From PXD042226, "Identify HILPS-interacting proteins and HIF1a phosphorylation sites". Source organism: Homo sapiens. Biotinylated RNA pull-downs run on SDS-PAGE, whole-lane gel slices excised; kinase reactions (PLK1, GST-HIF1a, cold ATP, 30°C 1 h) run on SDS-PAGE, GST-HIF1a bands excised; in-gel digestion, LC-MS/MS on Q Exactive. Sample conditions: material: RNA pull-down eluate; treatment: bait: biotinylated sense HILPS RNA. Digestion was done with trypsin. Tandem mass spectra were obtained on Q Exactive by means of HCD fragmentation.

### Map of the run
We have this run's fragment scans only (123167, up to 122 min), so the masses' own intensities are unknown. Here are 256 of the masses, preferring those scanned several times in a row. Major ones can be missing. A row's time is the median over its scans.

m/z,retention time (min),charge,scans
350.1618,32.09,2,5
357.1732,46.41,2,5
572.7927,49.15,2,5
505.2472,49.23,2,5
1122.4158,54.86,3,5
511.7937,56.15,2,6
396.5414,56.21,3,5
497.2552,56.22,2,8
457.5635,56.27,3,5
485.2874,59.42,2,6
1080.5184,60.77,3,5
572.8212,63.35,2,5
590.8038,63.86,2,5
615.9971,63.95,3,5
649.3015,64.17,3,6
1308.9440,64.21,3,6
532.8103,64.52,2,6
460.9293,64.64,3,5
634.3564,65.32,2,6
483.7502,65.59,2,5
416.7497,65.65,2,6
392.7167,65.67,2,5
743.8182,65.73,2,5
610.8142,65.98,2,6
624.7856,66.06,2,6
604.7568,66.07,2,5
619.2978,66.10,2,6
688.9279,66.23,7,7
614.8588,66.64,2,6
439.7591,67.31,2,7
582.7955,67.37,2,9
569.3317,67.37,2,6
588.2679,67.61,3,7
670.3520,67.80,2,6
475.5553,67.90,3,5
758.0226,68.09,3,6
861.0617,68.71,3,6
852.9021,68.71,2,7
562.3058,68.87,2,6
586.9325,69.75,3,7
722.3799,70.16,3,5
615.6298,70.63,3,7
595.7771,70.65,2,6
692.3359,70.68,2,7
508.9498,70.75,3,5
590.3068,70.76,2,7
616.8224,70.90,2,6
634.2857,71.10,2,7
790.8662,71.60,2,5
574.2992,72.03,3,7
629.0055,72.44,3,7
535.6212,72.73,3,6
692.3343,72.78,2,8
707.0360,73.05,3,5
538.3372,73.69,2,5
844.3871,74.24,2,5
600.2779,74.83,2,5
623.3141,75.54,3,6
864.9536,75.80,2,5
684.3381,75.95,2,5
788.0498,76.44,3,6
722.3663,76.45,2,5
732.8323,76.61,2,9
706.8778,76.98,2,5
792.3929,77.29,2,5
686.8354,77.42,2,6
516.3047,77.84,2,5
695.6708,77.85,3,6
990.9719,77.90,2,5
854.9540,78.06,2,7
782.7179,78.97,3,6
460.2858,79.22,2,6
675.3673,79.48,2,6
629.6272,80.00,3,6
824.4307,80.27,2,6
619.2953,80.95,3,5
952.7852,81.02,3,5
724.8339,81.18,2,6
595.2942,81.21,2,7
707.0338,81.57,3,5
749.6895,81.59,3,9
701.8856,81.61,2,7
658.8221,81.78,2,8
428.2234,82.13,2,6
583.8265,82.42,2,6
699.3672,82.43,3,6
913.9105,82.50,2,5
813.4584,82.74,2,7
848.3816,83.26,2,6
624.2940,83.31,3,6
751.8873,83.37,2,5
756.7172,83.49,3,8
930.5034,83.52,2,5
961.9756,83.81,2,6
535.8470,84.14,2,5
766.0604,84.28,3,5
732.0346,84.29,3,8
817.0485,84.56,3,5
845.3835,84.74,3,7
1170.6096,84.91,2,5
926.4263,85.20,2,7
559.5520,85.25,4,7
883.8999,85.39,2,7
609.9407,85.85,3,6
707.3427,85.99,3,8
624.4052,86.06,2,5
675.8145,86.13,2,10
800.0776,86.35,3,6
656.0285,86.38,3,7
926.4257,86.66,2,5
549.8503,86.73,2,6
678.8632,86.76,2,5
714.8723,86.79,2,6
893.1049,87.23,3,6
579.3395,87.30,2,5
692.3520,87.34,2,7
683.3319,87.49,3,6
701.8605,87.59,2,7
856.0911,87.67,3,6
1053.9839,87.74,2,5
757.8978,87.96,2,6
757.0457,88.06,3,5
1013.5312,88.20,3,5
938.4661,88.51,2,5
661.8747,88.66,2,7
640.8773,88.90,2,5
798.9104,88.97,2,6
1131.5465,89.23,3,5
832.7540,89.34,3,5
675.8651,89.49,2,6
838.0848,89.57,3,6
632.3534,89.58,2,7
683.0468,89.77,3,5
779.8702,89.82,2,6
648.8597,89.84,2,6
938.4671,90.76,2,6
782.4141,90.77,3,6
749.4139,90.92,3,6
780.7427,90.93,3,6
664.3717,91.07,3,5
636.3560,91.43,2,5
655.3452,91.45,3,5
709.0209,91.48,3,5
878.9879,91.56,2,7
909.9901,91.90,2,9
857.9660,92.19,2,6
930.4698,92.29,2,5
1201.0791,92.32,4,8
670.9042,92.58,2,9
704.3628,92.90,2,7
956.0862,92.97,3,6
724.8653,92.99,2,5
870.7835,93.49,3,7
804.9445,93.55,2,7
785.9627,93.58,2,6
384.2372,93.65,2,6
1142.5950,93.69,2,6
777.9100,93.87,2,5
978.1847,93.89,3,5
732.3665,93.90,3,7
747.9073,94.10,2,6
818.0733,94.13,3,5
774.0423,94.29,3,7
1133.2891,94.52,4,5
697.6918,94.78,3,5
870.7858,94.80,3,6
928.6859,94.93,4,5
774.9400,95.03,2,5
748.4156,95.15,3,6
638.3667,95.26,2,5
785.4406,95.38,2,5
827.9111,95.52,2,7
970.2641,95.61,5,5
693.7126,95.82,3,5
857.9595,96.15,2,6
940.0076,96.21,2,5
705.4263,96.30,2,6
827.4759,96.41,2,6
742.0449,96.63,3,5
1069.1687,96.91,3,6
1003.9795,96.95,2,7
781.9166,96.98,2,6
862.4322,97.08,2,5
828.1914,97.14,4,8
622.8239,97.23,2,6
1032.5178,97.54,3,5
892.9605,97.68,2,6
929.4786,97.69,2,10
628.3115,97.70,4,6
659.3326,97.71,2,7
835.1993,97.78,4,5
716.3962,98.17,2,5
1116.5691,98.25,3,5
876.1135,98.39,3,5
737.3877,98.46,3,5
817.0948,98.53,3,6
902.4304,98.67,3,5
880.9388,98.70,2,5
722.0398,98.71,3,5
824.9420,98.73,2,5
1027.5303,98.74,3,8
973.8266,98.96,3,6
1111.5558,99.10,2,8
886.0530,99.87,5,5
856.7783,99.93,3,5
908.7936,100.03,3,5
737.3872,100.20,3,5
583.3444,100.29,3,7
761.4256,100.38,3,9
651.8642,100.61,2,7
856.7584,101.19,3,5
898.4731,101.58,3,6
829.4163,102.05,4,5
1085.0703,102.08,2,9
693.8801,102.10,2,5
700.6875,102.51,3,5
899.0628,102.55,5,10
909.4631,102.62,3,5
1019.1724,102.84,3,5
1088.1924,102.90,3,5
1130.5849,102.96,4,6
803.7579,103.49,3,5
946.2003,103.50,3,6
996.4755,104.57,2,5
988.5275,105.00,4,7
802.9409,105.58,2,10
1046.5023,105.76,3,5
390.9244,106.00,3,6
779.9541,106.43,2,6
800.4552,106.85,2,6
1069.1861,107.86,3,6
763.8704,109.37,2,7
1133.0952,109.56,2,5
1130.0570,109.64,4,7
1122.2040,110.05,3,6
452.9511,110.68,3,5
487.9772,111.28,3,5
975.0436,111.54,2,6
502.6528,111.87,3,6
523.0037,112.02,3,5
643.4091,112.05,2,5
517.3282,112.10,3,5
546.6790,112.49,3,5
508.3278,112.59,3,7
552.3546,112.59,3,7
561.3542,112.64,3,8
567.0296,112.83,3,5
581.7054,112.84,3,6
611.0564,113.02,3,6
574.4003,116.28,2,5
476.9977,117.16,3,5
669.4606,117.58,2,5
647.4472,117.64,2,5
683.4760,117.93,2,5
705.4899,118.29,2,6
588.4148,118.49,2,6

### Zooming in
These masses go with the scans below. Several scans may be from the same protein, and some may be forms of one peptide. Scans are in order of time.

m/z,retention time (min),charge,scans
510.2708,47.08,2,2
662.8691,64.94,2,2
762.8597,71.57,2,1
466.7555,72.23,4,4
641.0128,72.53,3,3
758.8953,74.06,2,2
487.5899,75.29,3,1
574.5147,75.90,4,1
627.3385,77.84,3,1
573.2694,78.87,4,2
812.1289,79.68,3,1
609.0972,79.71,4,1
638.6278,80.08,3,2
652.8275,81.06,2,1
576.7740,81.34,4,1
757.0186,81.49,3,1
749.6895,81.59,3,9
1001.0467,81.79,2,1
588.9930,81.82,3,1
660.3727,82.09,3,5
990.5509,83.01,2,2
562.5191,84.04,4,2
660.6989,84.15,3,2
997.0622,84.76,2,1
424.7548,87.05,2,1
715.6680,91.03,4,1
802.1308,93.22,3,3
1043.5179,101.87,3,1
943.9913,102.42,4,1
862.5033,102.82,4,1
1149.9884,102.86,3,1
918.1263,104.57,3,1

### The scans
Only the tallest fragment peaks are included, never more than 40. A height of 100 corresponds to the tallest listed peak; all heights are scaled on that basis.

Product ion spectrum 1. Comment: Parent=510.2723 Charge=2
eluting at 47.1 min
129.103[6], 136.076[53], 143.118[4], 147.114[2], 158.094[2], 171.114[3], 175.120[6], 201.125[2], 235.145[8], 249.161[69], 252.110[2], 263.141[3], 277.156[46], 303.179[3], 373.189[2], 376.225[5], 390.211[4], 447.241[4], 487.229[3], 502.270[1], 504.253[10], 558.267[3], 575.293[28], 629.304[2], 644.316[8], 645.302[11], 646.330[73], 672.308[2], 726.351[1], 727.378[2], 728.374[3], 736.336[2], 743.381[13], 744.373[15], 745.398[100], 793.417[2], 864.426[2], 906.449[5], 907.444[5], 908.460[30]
Interpretation: IYVS[-18.0106]ANSGAR (high)
Protein: Acetyl-CoA carboxylase 1 (ACACA, Q13085)
Identified fragments: imm(Y) = 136.076, y1-NH3 = 158.094, y1 = 175.120, internal YV-CO = 235.145, a2 = 249.161, internal YV = 263.141, b2 = 277.156, y3 = 303.179, y4-NH3 = 373.189, b3 = 376.225, y4 = 390.211, y5-NH3 = 487.229, y5 = 504.253, y6-NH3 = 558.267, y6 = 575.293, y7 = 644.316, y8-NH3 = 726.351, y8 = 743.381, y9 = 906.449

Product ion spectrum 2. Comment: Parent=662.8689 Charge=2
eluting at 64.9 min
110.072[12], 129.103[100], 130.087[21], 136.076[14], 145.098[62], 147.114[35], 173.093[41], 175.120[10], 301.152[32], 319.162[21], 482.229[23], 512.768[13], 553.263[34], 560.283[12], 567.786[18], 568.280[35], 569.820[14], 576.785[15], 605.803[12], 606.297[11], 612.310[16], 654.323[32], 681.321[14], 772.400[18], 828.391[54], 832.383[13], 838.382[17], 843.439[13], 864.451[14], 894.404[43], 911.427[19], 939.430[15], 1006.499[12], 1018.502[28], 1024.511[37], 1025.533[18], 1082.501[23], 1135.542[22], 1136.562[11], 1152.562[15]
Interpretation: SVH[+57.0215]SSVPLLNSK (very low)
Protein: Acetyl-CoA carboxylase 1 (ACACA, Q13085), if the peptide is right
Identified fragments: imm(H) = 110.072, y1-H2O = 129.103, y1-NH3 = 130.087, y1 = 147.114, y10(2+) = 569.820, b6 = 654.323, b8 = 864.451

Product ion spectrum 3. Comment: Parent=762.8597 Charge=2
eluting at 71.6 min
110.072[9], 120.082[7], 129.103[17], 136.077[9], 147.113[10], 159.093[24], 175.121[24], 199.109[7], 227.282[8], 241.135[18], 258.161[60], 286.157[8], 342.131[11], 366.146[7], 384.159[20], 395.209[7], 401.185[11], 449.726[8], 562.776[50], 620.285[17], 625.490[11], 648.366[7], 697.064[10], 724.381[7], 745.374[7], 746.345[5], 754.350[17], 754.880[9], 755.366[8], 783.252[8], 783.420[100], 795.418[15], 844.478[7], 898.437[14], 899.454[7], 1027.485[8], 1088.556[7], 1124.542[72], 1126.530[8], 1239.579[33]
Interpretation: WVDPEDPYKGYR (very high)
Protein: Acetyl-CoA carboxylase 1 (ACACA, Q13085)
Identified fragments: imm(Y) = 136.077, imm(W) = 159.093, y1 = 175.121, a2 = 258.161, b2 = 286.157, internal DPE = 342.131, y3 = 395.209, b3 = 401.185, y7(2+) = 449.726, y9(2+) = 562.776, y10(2+) = 620.285, p-NH3(2+) = 754.350, y6 = 783.420, y7 = 898.437, y8 = 1027.485, y9 = 1124.542, y10 = 1239.579

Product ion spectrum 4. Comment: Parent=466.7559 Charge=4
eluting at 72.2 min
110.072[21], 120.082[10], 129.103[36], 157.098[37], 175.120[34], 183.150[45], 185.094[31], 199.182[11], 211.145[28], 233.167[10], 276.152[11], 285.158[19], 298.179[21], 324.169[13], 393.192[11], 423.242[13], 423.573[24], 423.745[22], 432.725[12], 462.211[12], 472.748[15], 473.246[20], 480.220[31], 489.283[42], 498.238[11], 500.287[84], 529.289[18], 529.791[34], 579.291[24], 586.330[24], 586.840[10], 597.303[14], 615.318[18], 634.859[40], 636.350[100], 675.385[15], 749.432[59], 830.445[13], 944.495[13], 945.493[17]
Interpretation: SVHSSVPLLNSKDPIDR (very high)
Protein: Acetyl-CoA carboxylase 1 (ACACA, Q13085)
Identified fragments: imm(H) = 110.072, y1 = 175.120, b3 = 324.169, b4-H2O = 393.192, y11(3+) = 423.242, y8(2+) = 472.748, b5-H2O = 480.220, b5 = 498.238, y4 = 500.287, y9(2+) = 529.289, b6-H2O = 579.291, b6 = 597.303, y5 = 615.318, y12-NH3(2+) = 675.385, y7 = 830.445, y8 = 944.495
Likely also present: SPLFSVQR (2+), giving b2 = 185.094, b3 = 298.179, y4 = 489.283, y5 = 636.350, y6 = 749.432

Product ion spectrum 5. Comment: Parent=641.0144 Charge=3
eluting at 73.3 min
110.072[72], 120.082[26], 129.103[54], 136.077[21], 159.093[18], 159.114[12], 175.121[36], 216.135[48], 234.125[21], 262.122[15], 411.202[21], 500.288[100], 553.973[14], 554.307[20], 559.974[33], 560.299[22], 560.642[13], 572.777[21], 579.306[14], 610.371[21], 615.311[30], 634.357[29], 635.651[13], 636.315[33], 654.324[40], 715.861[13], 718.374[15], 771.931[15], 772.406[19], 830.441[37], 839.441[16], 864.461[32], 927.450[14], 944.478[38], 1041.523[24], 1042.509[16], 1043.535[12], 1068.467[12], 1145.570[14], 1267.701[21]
Interpretation: SVH[+57.0215]SSVPLLNSKDPIDR (very low); [+57.0215]-SVHSSVPLLNSKDPIDR (very low)
Protein: Acetyl-CoA carboxylase 1 (ACACA, Q13085), if the peptide is right
Identified fragments for the leading candidate: imm(H) = 110.072, a2 = 159.114, y1 = 175.121, internal SK = 216.135, y4 = 500.288, y5 = 615.311, y11(2+) = 634.357, b6-H2O = 636.315, b6 = 654.324, y7 = 830.441, b8 = 864.461, y8-NH3 = 927.450, y8 = 944.478, y11 = 1267.701

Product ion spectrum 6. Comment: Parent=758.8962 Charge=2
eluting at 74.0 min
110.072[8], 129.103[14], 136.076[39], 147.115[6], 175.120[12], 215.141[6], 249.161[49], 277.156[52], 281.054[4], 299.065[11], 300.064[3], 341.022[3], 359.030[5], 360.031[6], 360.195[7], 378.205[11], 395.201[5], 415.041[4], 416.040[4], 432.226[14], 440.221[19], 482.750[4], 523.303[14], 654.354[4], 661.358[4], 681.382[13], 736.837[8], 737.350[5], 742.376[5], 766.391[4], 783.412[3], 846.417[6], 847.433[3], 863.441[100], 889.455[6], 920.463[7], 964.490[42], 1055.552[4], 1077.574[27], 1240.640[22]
Interpretation: YLYLTPQDYK[+57.0215]R (moderate)
Protein: Acetyl-CoA carboxylase 1 (ACACA, Q13085), if the peptide is right
Identified fragments: imm(Y) = 136.076, y1 = 175.120, internal LT = 215.141, a2 = 249.161, b2 = 277.156, internal YLT-H2O = 360.195, internal YLT = 378.205, y6(2+) = 432.226, b3 = 440.221, y7(2+) = 482.750, y3 = 523.303, b5 = 654.354, y5 = 766.391, y6-NH3 = 846.417, y6 = 863.441, y7 = 964.490, y8 = 1077.574, y9 = 1240.640

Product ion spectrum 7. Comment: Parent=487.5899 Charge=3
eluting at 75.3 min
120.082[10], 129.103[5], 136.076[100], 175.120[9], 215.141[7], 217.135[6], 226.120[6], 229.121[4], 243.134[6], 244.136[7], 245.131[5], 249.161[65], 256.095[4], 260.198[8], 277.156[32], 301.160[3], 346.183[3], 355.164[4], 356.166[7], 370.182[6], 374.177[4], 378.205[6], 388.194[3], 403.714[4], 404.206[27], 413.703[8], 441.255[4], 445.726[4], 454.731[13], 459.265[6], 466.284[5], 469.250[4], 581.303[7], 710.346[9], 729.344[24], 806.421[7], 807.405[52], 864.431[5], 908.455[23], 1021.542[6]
Interpretation: YLYLTPQ[+0.9840]DYKR (very high)
Protein: Acetyl-CoA carboxylase 1 (ACACA, Q13085)
Identified fragments: imm(Y) = 136.076, y1 = 175.120, internal LT = 215.141, a2 = 249.161, b2 = 277.156, internal YLT = 378.205, y6(2+) = 404.206, y7-H2O(2+) = 445.726, y7(2+) = 454.731, y3 = 466.284, y4 = 581.303, y5 = 710.346, y6 = 807.405, y7 = 908.455, y8 = 1021.542

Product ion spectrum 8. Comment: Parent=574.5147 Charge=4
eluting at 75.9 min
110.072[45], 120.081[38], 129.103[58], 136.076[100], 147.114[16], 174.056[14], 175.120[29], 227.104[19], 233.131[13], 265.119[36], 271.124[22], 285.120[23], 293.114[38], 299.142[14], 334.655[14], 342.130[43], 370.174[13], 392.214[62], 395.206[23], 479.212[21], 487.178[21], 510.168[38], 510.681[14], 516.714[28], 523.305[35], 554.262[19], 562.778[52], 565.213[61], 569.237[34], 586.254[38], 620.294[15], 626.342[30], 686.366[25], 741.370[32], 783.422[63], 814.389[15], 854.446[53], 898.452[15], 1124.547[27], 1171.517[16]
Compared with scan 3, this peptide measures about 770.32 Da heavier. The peaks in common include that scan's y1, y3, y6, y7, y9, y9(2+) and y10(2+). Shifted by that mass: scan 3's b3 to 1171.517 (b9 here).
Interpretation: HM[+15.9949]FHVAW[+31.9898]VDPEDPYKGYR (moderate)
Protein: Acetyl-CoA carboxylase 1 (ACACA, Q13085), if the peptide is right
Identified fragments: imm(H) = 110.072, imm(F) = 120.081, imm(Y) = 136.076, y1 = 175.120, internal PE = 227.104, b4(2+) = 285.120, b5(2+) = 334.655, b6(2+) = 370.174, y6(2+) = 392.214, y3 = 395.206, b7(2+) = 479.212, y4 = 523.305, y9-NH3(2+) = 554.262, y9(2+) = 562.778, b4 = 569.237, b9(2+) = 586.254, y10(2+) = 620.294, y5 = 686.366, y6 = 783.422, y13(2+) = 814.389, y7 = 898.452, y9 = 1124.547, b9 = 1171.517

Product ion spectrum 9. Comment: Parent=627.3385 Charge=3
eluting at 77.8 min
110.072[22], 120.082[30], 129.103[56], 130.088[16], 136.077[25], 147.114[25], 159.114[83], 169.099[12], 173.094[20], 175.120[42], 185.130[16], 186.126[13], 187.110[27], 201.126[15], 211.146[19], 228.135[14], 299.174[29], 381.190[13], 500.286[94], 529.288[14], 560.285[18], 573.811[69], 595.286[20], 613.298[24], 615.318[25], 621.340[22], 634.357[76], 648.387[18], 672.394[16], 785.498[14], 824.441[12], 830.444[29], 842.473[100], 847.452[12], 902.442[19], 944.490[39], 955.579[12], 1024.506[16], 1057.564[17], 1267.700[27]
Relative to scan 4, this peptide measures about 16.00 Da heavier. Shared peaks include that scan's y1, y4, y5, y7, y8 and y9(2+). Moved by the same mass: scan 4's b6 to 613.298.
Interpretation: SVH[+15.9949]SSVPLLNSKDPIDR (moderate)
Protein: Acetyl-CoA carboxylase 1 (ACACA, Q13085), if the peptide is right
Identified fragments: imm(H) = 110.072, a2 = 159.114, b2-H2O = 169.099, y1 = 175.120, b2 = 187.110, internal PL = 211.146, internal LN = 228.135, y4 = 500.286, y9(2+) = 529.288, b6-H2O = 595.286, b6 = 613.298, y5 = 615.318, p-H2O(3+) = 621.340, y11(2+) = 634.357, y7 = 830.444, y15(2+) = 847.452, y8 = 944.490, y9 = 1057.564, y11 = 1267.700

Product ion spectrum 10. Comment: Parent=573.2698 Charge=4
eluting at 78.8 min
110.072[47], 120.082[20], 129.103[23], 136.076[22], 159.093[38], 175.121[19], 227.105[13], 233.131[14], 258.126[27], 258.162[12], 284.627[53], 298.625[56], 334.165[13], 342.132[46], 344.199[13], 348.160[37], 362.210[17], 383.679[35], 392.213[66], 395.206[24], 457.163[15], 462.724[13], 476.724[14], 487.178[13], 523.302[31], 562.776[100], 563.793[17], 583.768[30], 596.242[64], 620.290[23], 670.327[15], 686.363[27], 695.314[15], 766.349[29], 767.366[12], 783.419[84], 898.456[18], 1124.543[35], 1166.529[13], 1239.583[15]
Compared with scan 3, the neutral mass is about 765.35 Da heavier. Recurring here: that scan's y1, y3, y6, y9, y9(2+) and y10(2+). Shifted by that mass: scan 3's b3 to 1166.529 (b9 here).
Interpretation: [+43.0058]-HMFHVAWVDPEDPYKGYR (moderate)
Protein: Acetyl-CoA carboxylase 1 (ACACA, Q13085), if the peptide is right
Identified fragments: imm(H) = 110.072, imm(F) = 120.082, imm(Y) = 136.076, imm(W) = 159.093, y1 = 175.121, internal PE = 227.105, internal AW = 258.126, b4(2+) = 298.625, internal DPE = 342.132, b5(2+) = 348.160, b6(2+) = 383.679, y6(2+) = 392.213, y3 = 395.206, b7(2+) = 476.724, y4 = 523.302, y9(2+) = 562.776, b9(2+) = 583.768, b4 = 596.242, y10(2+) = 620.290, y5 = 686.363, b5 = 695.314, b6 = 766.349, y6 = 783.419, y9 = 1124.543, b9 = 1166.529

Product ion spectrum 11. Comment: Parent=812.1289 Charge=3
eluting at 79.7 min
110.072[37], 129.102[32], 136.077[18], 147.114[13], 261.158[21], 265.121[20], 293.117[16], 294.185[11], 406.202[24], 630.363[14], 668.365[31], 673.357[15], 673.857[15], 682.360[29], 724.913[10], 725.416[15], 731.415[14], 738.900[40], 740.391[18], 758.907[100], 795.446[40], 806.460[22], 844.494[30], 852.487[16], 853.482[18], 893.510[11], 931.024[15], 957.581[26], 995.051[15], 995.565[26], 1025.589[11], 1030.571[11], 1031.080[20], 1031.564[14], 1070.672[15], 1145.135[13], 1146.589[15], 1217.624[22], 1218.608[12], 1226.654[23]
Interpretation: LGQRTIQVENSHLILTGAGALNK at M+1 (very high)
Protein: Acetyl-CoA carboxylase 1 (ACACA, Q13085)
Identified fragments: imm(H) = 110.072, y1-H2O = 129.102, y1 = 147.114, y2 = 261.158, y7 = 630.363, b12-H2O(2+) = 673.357, b12-NH3(2+) = 673.857, b12(2+) = 682.360, y8 = 731.415, b13(2+) = 738.900, b14(2+) = 795.446, y9 = 844.494, b16-H2O(2+) = 893.510, b17(2+) = 931.024, y10 = 957.581, b19(2+) = 995.051, b9 = 1025.589, b20(2+) = 1030.571, b20(2+) 13C = 1031.080, y11 = 1070.672, b11 = 1226.654

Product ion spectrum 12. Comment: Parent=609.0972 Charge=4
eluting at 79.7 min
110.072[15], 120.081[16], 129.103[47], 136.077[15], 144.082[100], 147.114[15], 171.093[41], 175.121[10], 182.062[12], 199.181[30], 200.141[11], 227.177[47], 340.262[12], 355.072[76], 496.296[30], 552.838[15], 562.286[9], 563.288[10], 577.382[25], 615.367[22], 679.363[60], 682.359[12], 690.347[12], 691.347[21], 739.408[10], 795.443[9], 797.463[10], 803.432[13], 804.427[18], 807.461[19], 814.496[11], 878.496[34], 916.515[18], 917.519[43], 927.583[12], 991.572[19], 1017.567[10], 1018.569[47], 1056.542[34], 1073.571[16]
Interpretation: LGQRTIQVENSHLILTGAGALNK (low)
Protein: Acetyl-CoA carboxylase 1 (ACACA, Q13085), if the peptide is right
Identified fragments: imm(H) = 110.072, y1-H2O = 129.103, y1 = 147.114, b12(2+) = 682.359, b14(2+) = 795.443, b7 = 797.463

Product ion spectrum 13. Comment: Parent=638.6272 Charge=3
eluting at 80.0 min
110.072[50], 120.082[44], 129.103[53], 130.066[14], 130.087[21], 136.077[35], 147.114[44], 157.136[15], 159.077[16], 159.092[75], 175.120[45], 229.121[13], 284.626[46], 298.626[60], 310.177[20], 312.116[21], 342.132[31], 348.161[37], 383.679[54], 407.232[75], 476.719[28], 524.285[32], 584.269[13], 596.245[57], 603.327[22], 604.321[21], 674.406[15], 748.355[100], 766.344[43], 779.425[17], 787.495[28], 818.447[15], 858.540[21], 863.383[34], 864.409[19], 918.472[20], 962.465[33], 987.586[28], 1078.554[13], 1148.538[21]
Interpretation: [+43.0058]-HMFHVAWVDPEDPYK (high)
Protein: Acetyl-CoA carboxylase 1 (ACACA, Q13085)
Identified fragments: imm(H) = 110.072, imm(F) = 120.082, y1-H2O = 129.103, y1-NH3 = 130.087, imm(Y) = 136.077, y1 = 147.114, imm(W) = 159.092, b4(2+) = 298.626, y2 = 310.177, b2 = 312.116, internal DPE = 342.132, b5(2+) = 348.161, b6(2+) = 383.679, y3 = 407.232, b7(2+) = 476.719, b4 = 596.245, y6 = 748.355, b6 = 766.344, y7 = 863.383, y9 = 1148.538

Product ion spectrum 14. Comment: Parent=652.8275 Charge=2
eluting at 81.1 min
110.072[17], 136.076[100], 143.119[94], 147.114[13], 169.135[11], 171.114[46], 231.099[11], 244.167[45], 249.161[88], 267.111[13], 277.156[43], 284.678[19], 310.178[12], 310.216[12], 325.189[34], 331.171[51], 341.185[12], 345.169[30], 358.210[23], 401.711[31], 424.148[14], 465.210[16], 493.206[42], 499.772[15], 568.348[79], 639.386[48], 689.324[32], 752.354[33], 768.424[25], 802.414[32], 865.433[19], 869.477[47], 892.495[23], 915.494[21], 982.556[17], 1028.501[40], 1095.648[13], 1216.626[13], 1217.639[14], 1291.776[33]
Compared with scan 7, this peptide measures about 156.11 Da lighter. Shared peaks include scan 7's b2. Moved by the same mass: scan 7's y3 to 310.178 (y2 here), y7 to 752.354 (y6 here), y8 to 865.433 (y7 here).
Interpretation: YLYLTPQ[+0.9840]DYK (high)
Protein: Acetyl-CoA carboxylase 1 (ACACA, Q13085)
Identified fragments: imm(Y) = 136.076, y1 = 147.114, a2 = 249.161, b2 = 277.156, y2 = 310.178, y6 = 752.354, y7 = 865.433, y8 = 1028.501

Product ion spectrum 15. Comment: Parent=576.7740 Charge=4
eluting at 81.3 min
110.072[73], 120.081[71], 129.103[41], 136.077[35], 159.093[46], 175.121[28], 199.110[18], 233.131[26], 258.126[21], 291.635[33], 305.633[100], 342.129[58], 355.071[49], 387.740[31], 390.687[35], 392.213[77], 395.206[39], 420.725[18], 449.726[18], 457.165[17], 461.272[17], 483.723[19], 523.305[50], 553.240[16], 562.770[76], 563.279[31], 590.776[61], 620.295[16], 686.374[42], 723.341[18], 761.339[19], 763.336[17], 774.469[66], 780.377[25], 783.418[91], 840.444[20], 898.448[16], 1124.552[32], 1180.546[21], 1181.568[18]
Interpretation: H[+57.0215]MFHVAWVDPEDPYKGYR (very low); HMFH[+57.0215]VAWVDPEDPYKGYR (very low); [+57.0215]-HMFHVAWVDPEDPYKGYR (very low)
Protein: Acetyl-CoA carboxylase 1 (ACACA, Q13085), if the peptide is right
Identified fragments for the leading candidate: imm(H) = 110.072, imm(F) = 120.081, imm(Y) = 136.077, imm(W) = 159.093, y1 = 175.121, internal AW = 258.126, b4(2+) = 305.633, internal DPE = 342.129, b6(2+) = 390.687, y6(2+) = 392.213, y3 = 395.206, y7(2+) = 449.726, b7(2+) = 483.723, y4 = 523.305, y9(2+) = 562.770, b9(2+) = 590.776, y10(2+) = 620.295, y5 = 686.374, b12(2+) = 761.339, b6 = 780.377, y6 = 783.418, y7 = 898.448, y9 = 1124.552, b9 = 1180.546

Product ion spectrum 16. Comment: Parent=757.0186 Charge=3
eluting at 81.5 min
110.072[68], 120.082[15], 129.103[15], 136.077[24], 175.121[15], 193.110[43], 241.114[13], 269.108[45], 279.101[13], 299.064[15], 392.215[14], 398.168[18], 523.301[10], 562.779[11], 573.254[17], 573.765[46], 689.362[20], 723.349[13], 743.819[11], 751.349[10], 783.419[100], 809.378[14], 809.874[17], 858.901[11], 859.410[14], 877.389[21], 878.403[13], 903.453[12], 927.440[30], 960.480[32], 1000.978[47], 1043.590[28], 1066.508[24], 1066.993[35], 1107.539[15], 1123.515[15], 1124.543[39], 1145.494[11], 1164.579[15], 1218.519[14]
Against scan 3, this peptide measures about 744.33 Da heavier. The peaks in common include scan 3's y1, y6, y9 and y9(2+). Moved by the same mass: that scan's b3 to 1145.494 (b9 here).
Interpretation: HMFHVAWVDPEDPYKGYR, carrying a sodium ion in place of a proton (+21.982 Da) at an undetermined site (high)
Protein: Acetyl-CoA carboxylase 1 (ACACA, Q13085)
Identified fragments: imm(H) = 110.072, imm(F) = 120.082, imm(Y) = 136.077, y1 = 175.121, a2 = 241.114, b2 = 269.108, y6(2+) = 392.215, b3-H2O = 398.168, y4 = 523.301, y9(2+) = 562.779, b9(2+) = 573.254, b6 = 723.349, b12(2+) = 743.819, p-NH3(3+) = 751.349, y6 = 783.419, y13(2+) = 809.378, y13(2+) 13C = 809.874, y14(2+) = 858.901, y14(2+) 13C = 859.410, y15(2+) = 927.440, y16(2+) = 1000.978, y17(2+) = 1066.508, y9-NH3 = 1107.539, y9 = 1124.543, b9 = 1145.494

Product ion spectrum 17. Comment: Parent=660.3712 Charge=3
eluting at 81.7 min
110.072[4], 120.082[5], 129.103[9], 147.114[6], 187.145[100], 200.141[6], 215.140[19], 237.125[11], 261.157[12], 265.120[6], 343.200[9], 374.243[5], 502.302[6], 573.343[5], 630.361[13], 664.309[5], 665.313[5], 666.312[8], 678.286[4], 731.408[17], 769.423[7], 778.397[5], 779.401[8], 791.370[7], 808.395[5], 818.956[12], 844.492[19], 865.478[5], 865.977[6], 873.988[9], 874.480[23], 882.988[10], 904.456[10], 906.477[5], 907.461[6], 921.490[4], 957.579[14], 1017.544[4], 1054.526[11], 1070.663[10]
Interpretation: TIQVENSHLILTGAGALNK (very high)
Protein: Acetyl-CoA carboxylase 1 (ACACA, Q13085)
Identified fragments: imm(H) = 110.072, y1-H2O = 129.103, y1 = 147.114, a2 = 187.145, b2 = 215.140, y2 = 261.157, b3 = 343.200, y3 = 374.243, y5 = 502.302, y6 = 573.343, y7 = 630.361, y8 = 731.408, y15(2+) = 769.423, y16(2+) = 818.956, y9 = 844.492, y17-H2O(2+) = 873.988, y17-NH3(2+) = 874.480, y17(2+) = 882.988, y10 = 957.579, y11 = 1070.663

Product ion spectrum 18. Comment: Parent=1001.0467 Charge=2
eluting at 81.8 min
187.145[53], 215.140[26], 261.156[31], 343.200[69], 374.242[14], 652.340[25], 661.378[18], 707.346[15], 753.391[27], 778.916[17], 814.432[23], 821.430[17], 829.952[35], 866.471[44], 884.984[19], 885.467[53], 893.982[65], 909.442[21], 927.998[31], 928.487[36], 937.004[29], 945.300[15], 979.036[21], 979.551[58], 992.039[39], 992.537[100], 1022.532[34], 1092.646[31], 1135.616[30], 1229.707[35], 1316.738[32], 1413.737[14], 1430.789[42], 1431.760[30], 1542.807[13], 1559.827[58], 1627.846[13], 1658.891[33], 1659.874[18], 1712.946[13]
Interpretation: none found

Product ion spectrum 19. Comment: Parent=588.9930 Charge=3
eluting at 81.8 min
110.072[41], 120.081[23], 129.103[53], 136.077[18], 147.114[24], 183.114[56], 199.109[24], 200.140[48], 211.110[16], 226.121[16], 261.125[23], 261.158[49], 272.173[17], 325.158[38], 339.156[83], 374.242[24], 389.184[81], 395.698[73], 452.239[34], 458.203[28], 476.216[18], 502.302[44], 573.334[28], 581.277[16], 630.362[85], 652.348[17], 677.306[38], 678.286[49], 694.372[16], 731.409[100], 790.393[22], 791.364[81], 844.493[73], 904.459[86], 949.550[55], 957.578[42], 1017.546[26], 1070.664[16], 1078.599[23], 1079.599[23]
Against scan 17, the neutral mass is about 214.13 Da lighter. Shared peaks include scan 17's y3, y5, y6, y7, y8, y9, y10 and y11.
Interpretation: QVENSHLILTGAGALNK (very high)
Protein: Acetyl-CoA carboxylase 1 (ACACA, Q13085)
Identified fragments: imm(H) = 110.072, y1-H2O = 129.103, y1 = 147.114, a2 = 200.140, b2-NH3 = 211.110, y2 = 261.158, b6-H2O(2+) = 339.156, y3 = 374.242, b7-H2O(2+) = 395.698, b8-H2O(2+) = 452.239, y5 = 502.302, y6 = 573.334, y7 = 630.362, b6-H2O = 677.306, b6-NH3 = 678.286, y8 = 731.409, b7-H2O = 790.393, y9 = 844.493, b8-NH3 = 904.459, y10 = 957.578, b9-NH3 = 1017.546, y11 = 1070.664

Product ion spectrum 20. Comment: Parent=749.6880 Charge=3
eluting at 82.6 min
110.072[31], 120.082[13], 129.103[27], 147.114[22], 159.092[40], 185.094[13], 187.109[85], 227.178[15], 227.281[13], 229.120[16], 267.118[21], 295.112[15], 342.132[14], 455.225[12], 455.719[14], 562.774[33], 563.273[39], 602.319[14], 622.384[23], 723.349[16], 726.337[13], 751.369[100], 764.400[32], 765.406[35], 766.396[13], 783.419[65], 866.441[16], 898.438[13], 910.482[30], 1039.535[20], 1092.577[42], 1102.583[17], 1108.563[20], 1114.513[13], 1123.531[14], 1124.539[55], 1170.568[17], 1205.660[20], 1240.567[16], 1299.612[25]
Relative to scan 16, the neutral mass is about 21.99 Da lighter. The peaks in common include that scan's b6, y6, y9 and y9(2+).
Interpretation: HMFHVAWVDPEDPYKGYR (low)
Protein: Acetyl-CoA carboxylase 1 (ACACA, Q13085), if the peptide is right
Identified fragments: imm(H) = 110.072, imm(F) = 120.082, imm(W) = 159.092, internal DPE = 342.132, y9(2+) = 562.774, y9(2+) 13C = 563.273, b6 = 723.349, y6-NH3 = 766.396, y6 = 783.419, y7 = 898.438, b9 = 1123.531, y9 = 1124.539

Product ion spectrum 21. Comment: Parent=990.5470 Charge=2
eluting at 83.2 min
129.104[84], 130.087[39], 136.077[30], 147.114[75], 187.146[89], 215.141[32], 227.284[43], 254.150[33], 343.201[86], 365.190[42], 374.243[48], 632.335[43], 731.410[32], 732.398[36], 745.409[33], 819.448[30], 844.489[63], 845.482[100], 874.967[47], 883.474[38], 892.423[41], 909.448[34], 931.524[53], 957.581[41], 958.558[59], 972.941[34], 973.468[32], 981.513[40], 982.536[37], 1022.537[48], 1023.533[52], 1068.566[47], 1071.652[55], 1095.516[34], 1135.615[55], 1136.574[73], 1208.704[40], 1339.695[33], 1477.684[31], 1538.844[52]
Compared with scan 17, this peptide measures about 0.99 Da heavier. The peaks in common include scan 17's b2, b3 and y1. Moved by the same mass, divided by the ion's charge: scan 17's y8 to 732.398, y9 to 845.482, y10 to 958.558, y11 to 1071.652, y16(2+) to 819.448.
Interpretation: TIQVENSHLILTGAGALN[+0.9840]K (moderate)
Protein: Acetyl-CoA carboxylase 1 (ACACA, Q13085), if the peptide is right
Identified fragments: y1-H2O = 129.104, y1-NH3 = 130.087, y1 = 147.114, a2 = 187.146, b2 = 215.141, b3 = 343.201, y8 = 732.398, y16(2+) = 819.448, y9 = 845.482, y17-NH3(2+) = 874.967, y17(2+) = 883.474, b8-NH3 = 892.423, b8 = 909.448, y18-NH3(2+) = 931.524, y10 = 958.558, b9 = 1022.537, b9 13C = 1023.533, y11 = 1071.652, b10 = 1135.615, y12 = 1208.704, y15 = 1538.844

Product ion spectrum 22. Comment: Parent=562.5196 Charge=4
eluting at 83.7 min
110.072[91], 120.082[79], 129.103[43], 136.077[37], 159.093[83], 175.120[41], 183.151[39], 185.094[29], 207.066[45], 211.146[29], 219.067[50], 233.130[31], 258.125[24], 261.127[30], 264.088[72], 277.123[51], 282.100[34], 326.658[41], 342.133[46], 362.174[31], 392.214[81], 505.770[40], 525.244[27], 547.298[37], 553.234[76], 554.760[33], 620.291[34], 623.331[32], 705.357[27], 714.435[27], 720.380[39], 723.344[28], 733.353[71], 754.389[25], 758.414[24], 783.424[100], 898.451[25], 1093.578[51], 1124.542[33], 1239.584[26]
Relative to scan 16, this peptide measures about 21.98 Da lighter. Recurring here: that scan's b6, y1, y6, y6(2+) and y9.
Interpretation: HMFHVAWVDPEDPYKGYR (high)
Protein: Acetyl-CoA carboxylase 1 (ACACA, Q13085)
Identified fragments: imm(H) = 110.072, imm(F) = 120.082, imm(Y) = 136.077, imm(W) = 159.093, y1 = 175.120, internal PY-CO = 233.130, internal AW = 258.125, internal PY = 261.127, b4(2+) = 277.123, b5(2+) = 326.658, internal DPE = 342.133, b6(2+) = 362.174, y6(2+) = 392.214, a4 = 525.244, b4 = 553.234, y10(2+) = 620.291, b6 = 723.344, y6 = 783.424, y7 = 898.451, y9 = 1124.542, y10 = 1239.584

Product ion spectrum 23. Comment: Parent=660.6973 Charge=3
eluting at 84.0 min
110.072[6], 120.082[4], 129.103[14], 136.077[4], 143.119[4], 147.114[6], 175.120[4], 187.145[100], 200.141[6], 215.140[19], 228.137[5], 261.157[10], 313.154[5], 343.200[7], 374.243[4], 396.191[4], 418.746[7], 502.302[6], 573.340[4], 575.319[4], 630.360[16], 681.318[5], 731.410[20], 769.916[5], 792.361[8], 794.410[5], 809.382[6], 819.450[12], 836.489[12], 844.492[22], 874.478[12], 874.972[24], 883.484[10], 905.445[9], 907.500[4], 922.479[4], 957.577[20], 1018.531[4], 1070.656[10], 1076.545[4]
Compared with scan 17, this peptide measures about 0.98 Da heavier. Shared peaks include scan 17's y3, y5, y6, y7, y8, y9, y10 and y11. Shifted by that mass, divided by the ion's charge: that scan's y15(2+) to 769.916, y16(2+) to 819.450, y17(2+) to 883.484.
Interpretation: TIQVEN[+0.9840]SHLILTGAGALNK (high)
Protein: Acetyl-CoA carboxylase 1 (ACACA, Q13085)
Identified fragments: imm(H) = 110.072, y1-H2O = 129.103, y1 = 147.114, a2 = 187.145, internal QV-CO = 200.141, b2 = 215.140, internal QV = 228.137, y2 = 261.157, b3 = 343.200, y3 = 374.243, y5 = 502.302, y6 = 573.340, y7 = 630.360, y8 = 731.410, y15(2+) = 769.916, y16(2+) = 819.450, y9 = 844.492, y17-H2O(2+) = 874.478, y17-NH3(2+) = 874.972, y17(2+) = 883.484, y10 = 957.577, y11 = 1070.656

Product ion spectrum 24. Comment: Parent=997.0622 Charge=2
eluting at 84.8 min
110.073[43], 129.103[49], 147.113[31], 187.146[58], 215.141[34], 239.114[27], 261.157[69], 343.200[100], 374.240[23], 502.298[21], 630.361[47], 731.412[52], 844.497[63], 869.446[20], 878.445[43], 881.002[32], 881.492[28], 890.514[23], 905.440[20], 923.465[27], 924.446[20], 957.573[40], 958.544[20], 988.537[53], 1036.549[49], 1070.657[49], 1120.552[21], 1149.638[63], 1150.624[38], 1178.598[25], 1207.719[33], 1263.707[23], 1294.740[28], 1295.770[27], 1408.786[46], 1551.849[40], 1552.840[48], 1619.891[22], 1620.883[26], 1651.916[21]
Relative to scan 17, the neutral mass is about 14.02 Da heavier. Recurring here: that scan's y2, y3, y5, y7, y8, y9, y10 and y11.
Interpretation: TIQVE[+14.0157]NSHLILTGAGALNK (high)
Protein: Acetyl-CoA carboxylase 1 (ACACA, Q13085)
Identified fragments: imm(H) = 110.073, y1-H2O = 129.103, y1 = 147.113, a2 = 187.146, b2 = 215.141, y2 = 261.157, b3 = 343.200, y3 = 374.240, y5 = 502.298, y7 = 630.361, y8 = 731.412, y9 = 844.497, y17-H2O(2+) = 881.002, y17-NH3(2+) = 881.492, b8-H2O = 905.440, b8 = 923.465, y10 = 957.573, p-NH3(2+) = 988.537, b9 = 1036.549, y11 = 1070.657, b10 = 1149.638, y12 = 1207.719, y13 = 1294.740, y14 = 1408.786, y15 = 1551.849, y15 13C = 1552.840, b16 = 1619.891, b16 13C = 1620.883

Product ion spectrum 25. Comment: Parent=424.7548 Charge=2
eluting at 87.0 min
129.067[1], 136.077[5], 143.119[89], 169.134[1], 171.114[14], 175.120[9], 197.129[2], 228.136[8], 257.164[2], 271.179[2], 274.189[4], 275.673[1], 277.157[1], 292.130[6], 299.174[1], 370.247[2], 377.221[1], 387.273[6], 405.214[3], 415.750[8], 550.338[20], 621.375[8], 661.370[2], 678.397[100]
Interpretation: GIGAYLVR (very high)
Protein: Acetyl-CoA carboxylase 1 (ACACA, Q13085) (or a close relative)
Identified fragments: internal GA = 129.067, imm(Y) = 136.077, a2 = 143.119, b2 = 171.114, y1 = 175.120, b3 = 228.136, y2-NH3 = 257.164, a4 = 271.179, y2 = 274.189, y4(2+) = 275.673, internal YL = 277.157, internal GAY = 292.130, b4 = 299.174, y3-NH3 = 370.247, y3 = 387.273, internal IGAY = 405.214, p-H2O(2+) = 415.750, y4 = 550.338, y5 = 621.375, y6-NH3 = 661.370, y6 = 678.397

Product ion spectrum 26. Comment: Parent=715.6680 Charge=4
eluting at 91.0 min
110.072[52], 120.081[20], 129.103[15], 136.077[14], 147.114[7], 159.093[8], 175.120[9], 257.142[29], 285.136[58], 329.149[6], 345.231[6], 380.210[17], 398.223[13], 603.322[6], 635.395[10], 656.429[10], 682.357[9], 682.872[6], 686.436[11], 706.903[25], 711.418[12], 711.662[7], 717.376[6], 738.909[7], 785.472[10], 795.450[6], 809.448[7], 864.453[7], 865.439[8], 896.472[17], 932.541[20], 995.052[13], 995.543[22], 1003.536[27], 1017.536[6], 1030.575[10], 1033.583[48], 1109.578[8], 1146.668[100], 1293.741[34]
Interpretation: LGQRTIQVENSHLILTGAGALNKVLGR at M+1 (high)
Protein: Acetyl-CoA carboxylase 1 (ACACA, Q13085)
Identified fragments: imm(H) = 110.072, y1 = 175.120, y3 = 345.231, y13(2+) = 635.395, b12(2+) = 682.357, y6 = 686.436, b13(2+) = 738.909, b14(2+) = 795.450, b19(2+) = 995.052, b20(2+) = 1030.575

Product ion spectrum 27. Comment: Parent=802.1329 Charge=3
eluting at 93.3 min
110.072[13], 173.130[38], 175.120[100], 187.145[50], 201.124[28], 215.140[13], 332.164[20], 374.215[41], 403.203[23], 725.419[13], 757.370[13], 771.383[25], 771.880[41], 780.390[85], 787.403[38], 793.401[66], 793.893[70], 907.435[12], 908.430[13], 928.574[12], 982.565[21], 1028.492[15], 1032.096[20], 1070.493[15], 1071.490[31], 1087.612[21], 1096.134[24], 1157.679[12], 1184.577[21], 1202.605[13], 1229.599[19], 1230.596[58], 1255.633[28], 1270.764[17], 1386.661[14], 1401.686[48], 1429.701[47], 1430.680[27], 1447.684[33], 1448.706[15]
Interpretation: TIQVENSHLILTGAGALNKVLGR (low)
Protein: Acetyl-CoA carboxylase 1 (ACACA, Q13085), if the peptide is right
Identified fragments: imm(H) = 110.072, y1 = 175.120, a2 = 187.145, b2 = 215.140

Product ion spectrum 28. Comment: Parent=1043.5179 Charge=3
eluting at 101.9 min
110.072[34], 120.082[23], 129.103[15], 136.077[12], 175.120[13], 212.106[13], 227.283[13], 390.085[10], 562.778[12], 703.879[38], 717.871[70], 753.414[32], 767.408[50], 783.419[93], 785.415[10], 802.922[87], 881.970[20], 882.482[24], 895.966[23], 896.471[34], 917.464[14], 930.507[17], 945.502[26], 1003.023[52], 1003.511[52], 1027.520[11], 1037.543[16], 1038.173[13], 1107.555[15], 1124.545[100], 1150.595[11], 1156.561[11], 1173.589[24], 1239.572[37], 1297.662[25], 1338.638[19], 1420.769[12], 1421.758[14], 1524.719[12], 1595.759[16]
Against scan 22, the neutral mass is about 881.48 Da heavier. Shared peaks include that scan's y1, y6, y9 and y10. Shifted by that mass, divided by the ion's charge: that scan's b4(2+) to 717.871 (b12(2+) here), b5(2+) to 767.408 (b13(2+) here), b6(2+) to 802.922 (b14(2+) here).
Interpretation: IGLAEEIRHMFHVAWVDPEDPYKGYR (high)
Protein: Acetyl-CoA carboxylase 1 (ACACA, Q13085)
Identified fragments: imm(H) = 110.072, imm(F) = 120.082, imm(Y) = 136.077, y1 = 175.120, y9(2+) = 562.778, b12(2+) = 717.871, b13(2+) = 767.408, y6 = 783.419, b14(2+) = 802.922, b15(2+) = 895.966, b15(2+) 13C = 896.471, b16(2+) = 945.502, b17(2+) = 1003.023, b19-NH3(2+) = 1107.555, y9 = 1124.545, y10 = 1239.572, y11 = 1338.638, y12 = 1524.719, y13 = 1595.759

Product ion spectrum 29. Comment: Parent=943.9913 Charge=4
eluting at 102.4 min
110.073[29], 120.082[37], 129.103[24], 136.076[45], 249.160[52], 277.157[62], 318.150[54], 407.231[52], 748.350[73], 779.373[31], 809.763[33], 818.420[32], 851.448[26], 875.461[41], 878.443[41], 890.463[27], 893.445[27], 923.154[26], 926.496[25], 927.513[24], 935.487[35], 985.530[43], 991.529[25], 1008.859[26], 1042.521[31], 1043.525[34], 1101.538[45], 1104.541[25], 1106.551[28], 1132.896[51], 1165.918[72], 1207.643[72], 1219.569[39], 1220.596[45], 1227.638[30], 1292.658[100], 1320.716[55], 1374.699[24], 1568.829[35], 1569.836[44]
Interpretation: IYVSANSGARIGLAEEIRHMFHVAWVDPEDPYK at M+2 (low); IYVSAN[+0.9840]SGARIGLAEEIRHMFHVAWVDPEDPYK at M+1 (very low)
Protein: Acetyl-CoA carboxylase 1 (ACACA, Q13085), if the peptide is right
Identified fragments for the leading candidate: imm(H) = 110.073, imm(F) = 120.082, y1-H2O = 129.103, imm(Y) = 136.076, a2 = 249.160, b2 = 277.157, y3 = 407.231, y6 = 748.350, b22(3+) = 818.420, b23(3+) = 851.448, y10 = 1219.569

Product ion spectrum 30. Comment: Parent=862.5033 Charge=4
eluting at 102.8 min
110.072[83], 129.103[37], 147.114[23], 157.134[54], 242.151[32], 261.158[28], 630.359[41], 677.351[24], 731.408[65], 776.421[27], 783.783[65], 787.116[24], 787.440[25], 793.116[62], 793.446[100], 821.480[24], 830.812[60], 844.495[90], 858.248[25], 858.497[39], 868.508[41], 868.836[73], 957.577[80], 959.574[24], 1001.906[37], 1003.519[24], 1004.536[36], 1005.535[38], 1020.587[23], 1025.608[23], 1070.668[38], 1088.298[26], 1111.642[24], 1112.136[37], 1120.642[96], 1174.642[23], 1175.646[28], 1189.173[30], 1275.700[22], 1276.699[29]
Compared with scan 17, this peptide measures about 1467.89 Da heavier. Shared peaks include that scan's y1, y2, y7, y8, y9, y10 and y11.
Interpretation: AIGIGAYLVRLGQRTIQVENSHLILTGAGALNK (high)
Protein: Acetyl-CoA carboxylase 1 (ACACA, Q13085)
Identified fragments: imm(H) = 110.072, y1-H2O = 129.103, y1 = 147.114, a2 = 157.134, b3 = 242.151, y2 = 261.158, y7 = 630.359, y8 = 731.408, b22(3+) = 793.116, b22(3+) 13C = 793.446, b23(3+) = 830.812, y9 = 844.495, p-NH3(4+) = 858.248, p-NH3(4+) 13C = 858.497, b24(3+) = 868.508, b24(3+) 13C = 868.836, y10 = 957.577, y11 = 1070.668, y31(3+) = 1088.298, b21-H2O(2+) = 1111.642, b21-NH3(2+) = 1112.136, b21(2+) = 1120.642, b22(2+) = 1189.173

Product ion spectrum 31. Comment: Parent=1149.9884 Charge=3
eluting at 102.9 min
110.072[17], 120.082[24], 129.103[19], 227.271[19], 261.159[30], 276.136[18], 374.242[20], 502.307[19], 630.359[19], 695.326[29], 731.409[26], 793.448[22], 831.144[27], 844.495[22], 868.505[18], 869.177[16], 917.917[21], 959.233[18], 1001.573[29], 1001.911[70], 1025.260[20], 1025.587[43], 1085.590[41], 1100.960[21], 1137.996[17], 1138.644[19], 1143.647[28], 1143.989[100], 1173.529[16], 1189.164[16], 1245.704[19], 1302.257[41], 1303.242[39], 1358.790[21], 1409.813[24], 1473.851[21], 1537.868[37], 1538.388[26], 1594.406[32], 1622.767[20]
Interpretation: AIGIGAYLVRLGQRTIQVENSHLILTGAGALNK at M+1 (high)
Protein: Acetyl-CoA carboxylase 1 (ACACA, Q13085)
Identified fragments: imm(H) = 110.072, y1-H2O = 129.103, y2 = 261.159, y3 = 374.242, y5 = 502.307, y7 = 630.359, y8 = 731.409, y9 = 844.495, p-H2O(3+) = 1143.647, p-NH3(3+) = 1143.989, b22(2+) = 1189.164, b23(2+) = 1245.704, b24(2+) = 1302.257, b25(2+) = 1358.790, y27-H2O(2+) = 1473.851, y29-H2O(2+) = 1537.868, y29-NH3(2+) = 1538.388, y30-H2O(2+) = 1594.406

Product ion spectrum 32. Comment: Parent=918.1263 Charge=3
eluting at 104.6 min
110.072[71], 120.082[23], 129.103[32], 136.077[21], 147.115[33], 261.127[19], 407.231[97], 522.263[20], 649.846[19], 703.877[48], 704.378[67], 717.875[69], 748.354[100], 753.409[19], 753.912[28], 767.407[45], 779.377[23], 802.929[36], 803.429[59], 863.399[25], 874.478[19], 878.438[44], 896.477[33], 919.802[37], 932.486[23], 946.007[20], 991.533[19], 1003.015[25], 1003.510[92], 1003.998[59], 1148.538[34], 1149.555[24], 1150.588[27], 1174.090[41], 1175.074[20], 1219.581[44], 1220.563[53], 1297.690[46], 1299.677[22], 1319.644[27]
Against scan 28, this peptide measures about 376.17 Da lighter. Recurring here: that scan's b12(2+), b13(2+), b14(2+) and b17(2+). Shifted by that mass: scan 28's y9 to 748.354 (y6 here), y10 to 863.399 (y7 here), y12 to 1148.538 (y9 here), y13 to 1219.581 (y10 here).
Interpretation: IGLAEEIRHMFHVAWVDPEDPYK (high)
Protein: Acetyl-CoA carboxylase 1 (ACACA, Q13085)
Identified fragments: imm(H) = 110.072, imm(F) = 120.082, y1-H2O = 129.103, imm(Y) = 136.077, y1 = 147.115, internal PY = 261.127, y3 = 407.231, y4 = 522.263, b12(2+) = 717.875, y6 = 748.354, b13(2+) = 767.407, b14(2+) = 802.929, b14(2+) 13C = 803.429, y7 = 863.399, b17(2+) = 1003.015, y9 = 1148.538, b10 = 1150.588, y10 = 1219.581, b11 = 1297.690

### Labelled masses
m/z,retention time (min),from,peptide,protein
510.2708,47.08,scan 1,IYVS[-18.0106]ANSGAR,ACACA
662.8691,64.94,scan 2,SVH[+57.0215]SSVPLLNSK (only a guess),"ACACA, if the peptide is right"
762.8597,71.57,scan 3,WVDPEDPYKGYR,ACACA
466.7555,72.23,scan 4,SVHSSVPLLNSKDPIDR,ACACA
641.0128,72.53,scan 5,SVH[+57.0215]SSVPLLNSKDPIDR (only a guess),"ACACA, if the peptide is right"
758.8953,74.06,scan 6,YLYLTPQDYK[+57.0215]R (uncertain),"ACACA, if the peptide is right"
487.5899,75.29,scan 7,YLYLTPQ[+0.9840]DYKR,ACACA
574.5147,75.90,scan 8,HM[+15.9949]FHVAW[+31.9898]VDPEDPYKGYR (uncertain),"ACACA, if the peptide is right"
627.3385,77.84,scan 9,SVH[+15.9949]SSVPLLNSKDPIDR (uncertain),"ACACA, if the peptide is right"
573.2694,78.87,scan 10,[+43.0058]-HMFHVAWVDPEDPYKGYR (uncertain),"ACACA, if the peptide is right"
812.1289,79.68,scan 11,LGQRTIQVENSHLILTGAGALNK at M+1,ACACA
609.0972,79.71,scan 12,LGQRTIQVENSHLILTGAGALNK (uncertain),"ACACA, if the peptide is right"
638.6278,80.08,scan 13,[+43.0058]-HMFHVAWVDPEDPYK,ACACA
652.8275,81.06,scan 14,YLYLTPQ[+0.9840]DYK,ACACA
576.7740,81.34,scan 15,H[+57.0215]MFHVAWVDPEDPYKGYR (only a guess),"ACACA, if the peptide is right"
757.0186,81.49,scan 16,"HMFHVAWVDPEDPYKGYR, carrying a sodium ion in place of a proton (+21.982 Da) at an undetermined site",ACACA
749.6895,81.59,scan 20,HMFHVAWVDPEDPYKGYR (uncertain),"ACACA, if the peptide is right"
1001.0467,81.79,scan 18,unlabelled,-
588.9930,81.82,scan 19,QVENSHLILTGAGALNK,ACACA
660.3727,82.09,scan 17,TIQVENSHLILTGAGALNK,ACACA
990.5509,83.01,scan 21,TIQVENSHLILTGAGALN[+0.9840]K (uncertain),"ACACA, if the peptide is right"
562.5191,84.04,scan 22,HMFHVAWVDPEDPYKGYR,ACACA
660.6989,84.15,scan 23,TIQVEN[+0.9840]SHLILTGAGALNK,ACACA
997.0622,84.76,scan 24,TIQVE[+14.0157]NSHLILTGAGALNK,ACACA
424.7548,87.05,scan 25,GIGAYLVR,ACACA (or a close relative)
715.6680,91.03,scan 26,LGQRTIQVENSHLILTGAGALNKVLGR at M+1,ACACA
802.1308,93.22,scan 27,TIQVENSHLILTGAGALNKVLGR (uncertain),"ACACA, if the peptide is right"
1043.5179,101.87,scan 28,IGLAEEIRHMFHVAWVDPEDPYKGYR,ACACA
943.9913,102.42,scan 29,IYVSANSGARIGLAEEIRHMFHVAWVDPEDPYK at M+2 (only a guess),"ACACA, if the peptide is right"
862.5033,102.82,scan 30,AIGIGAYLVRLGQRTIQVENSHLILTGAGALNK,ACACA
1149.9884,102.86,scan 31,AIGIGAYLVRLGQRTIQVENSHLILTGAGALNK at M+1,ACACA
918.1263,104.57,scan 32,IGLAEEIRHMFHVAWVDPEDPYK,ACACA

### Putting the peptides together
- Scans 1, 3, 4, 7, 11, 13, 14, 16, 17, 19, 22, 23, 24, 25, 26, 28, 30, 31 and 32: 15 peptides of Acetyl-CoA carboxylase 1 (ACACA, Q13085). These scans cover residues 1714-1760, 1824-1860 and 1905-1921 of its 2346 residues. 1 of the peptides could also come from a close relative. Scans 2, 5, 6, 8, 9, 10, 12, 15, 20, 21, 27 and 29 may belong here too.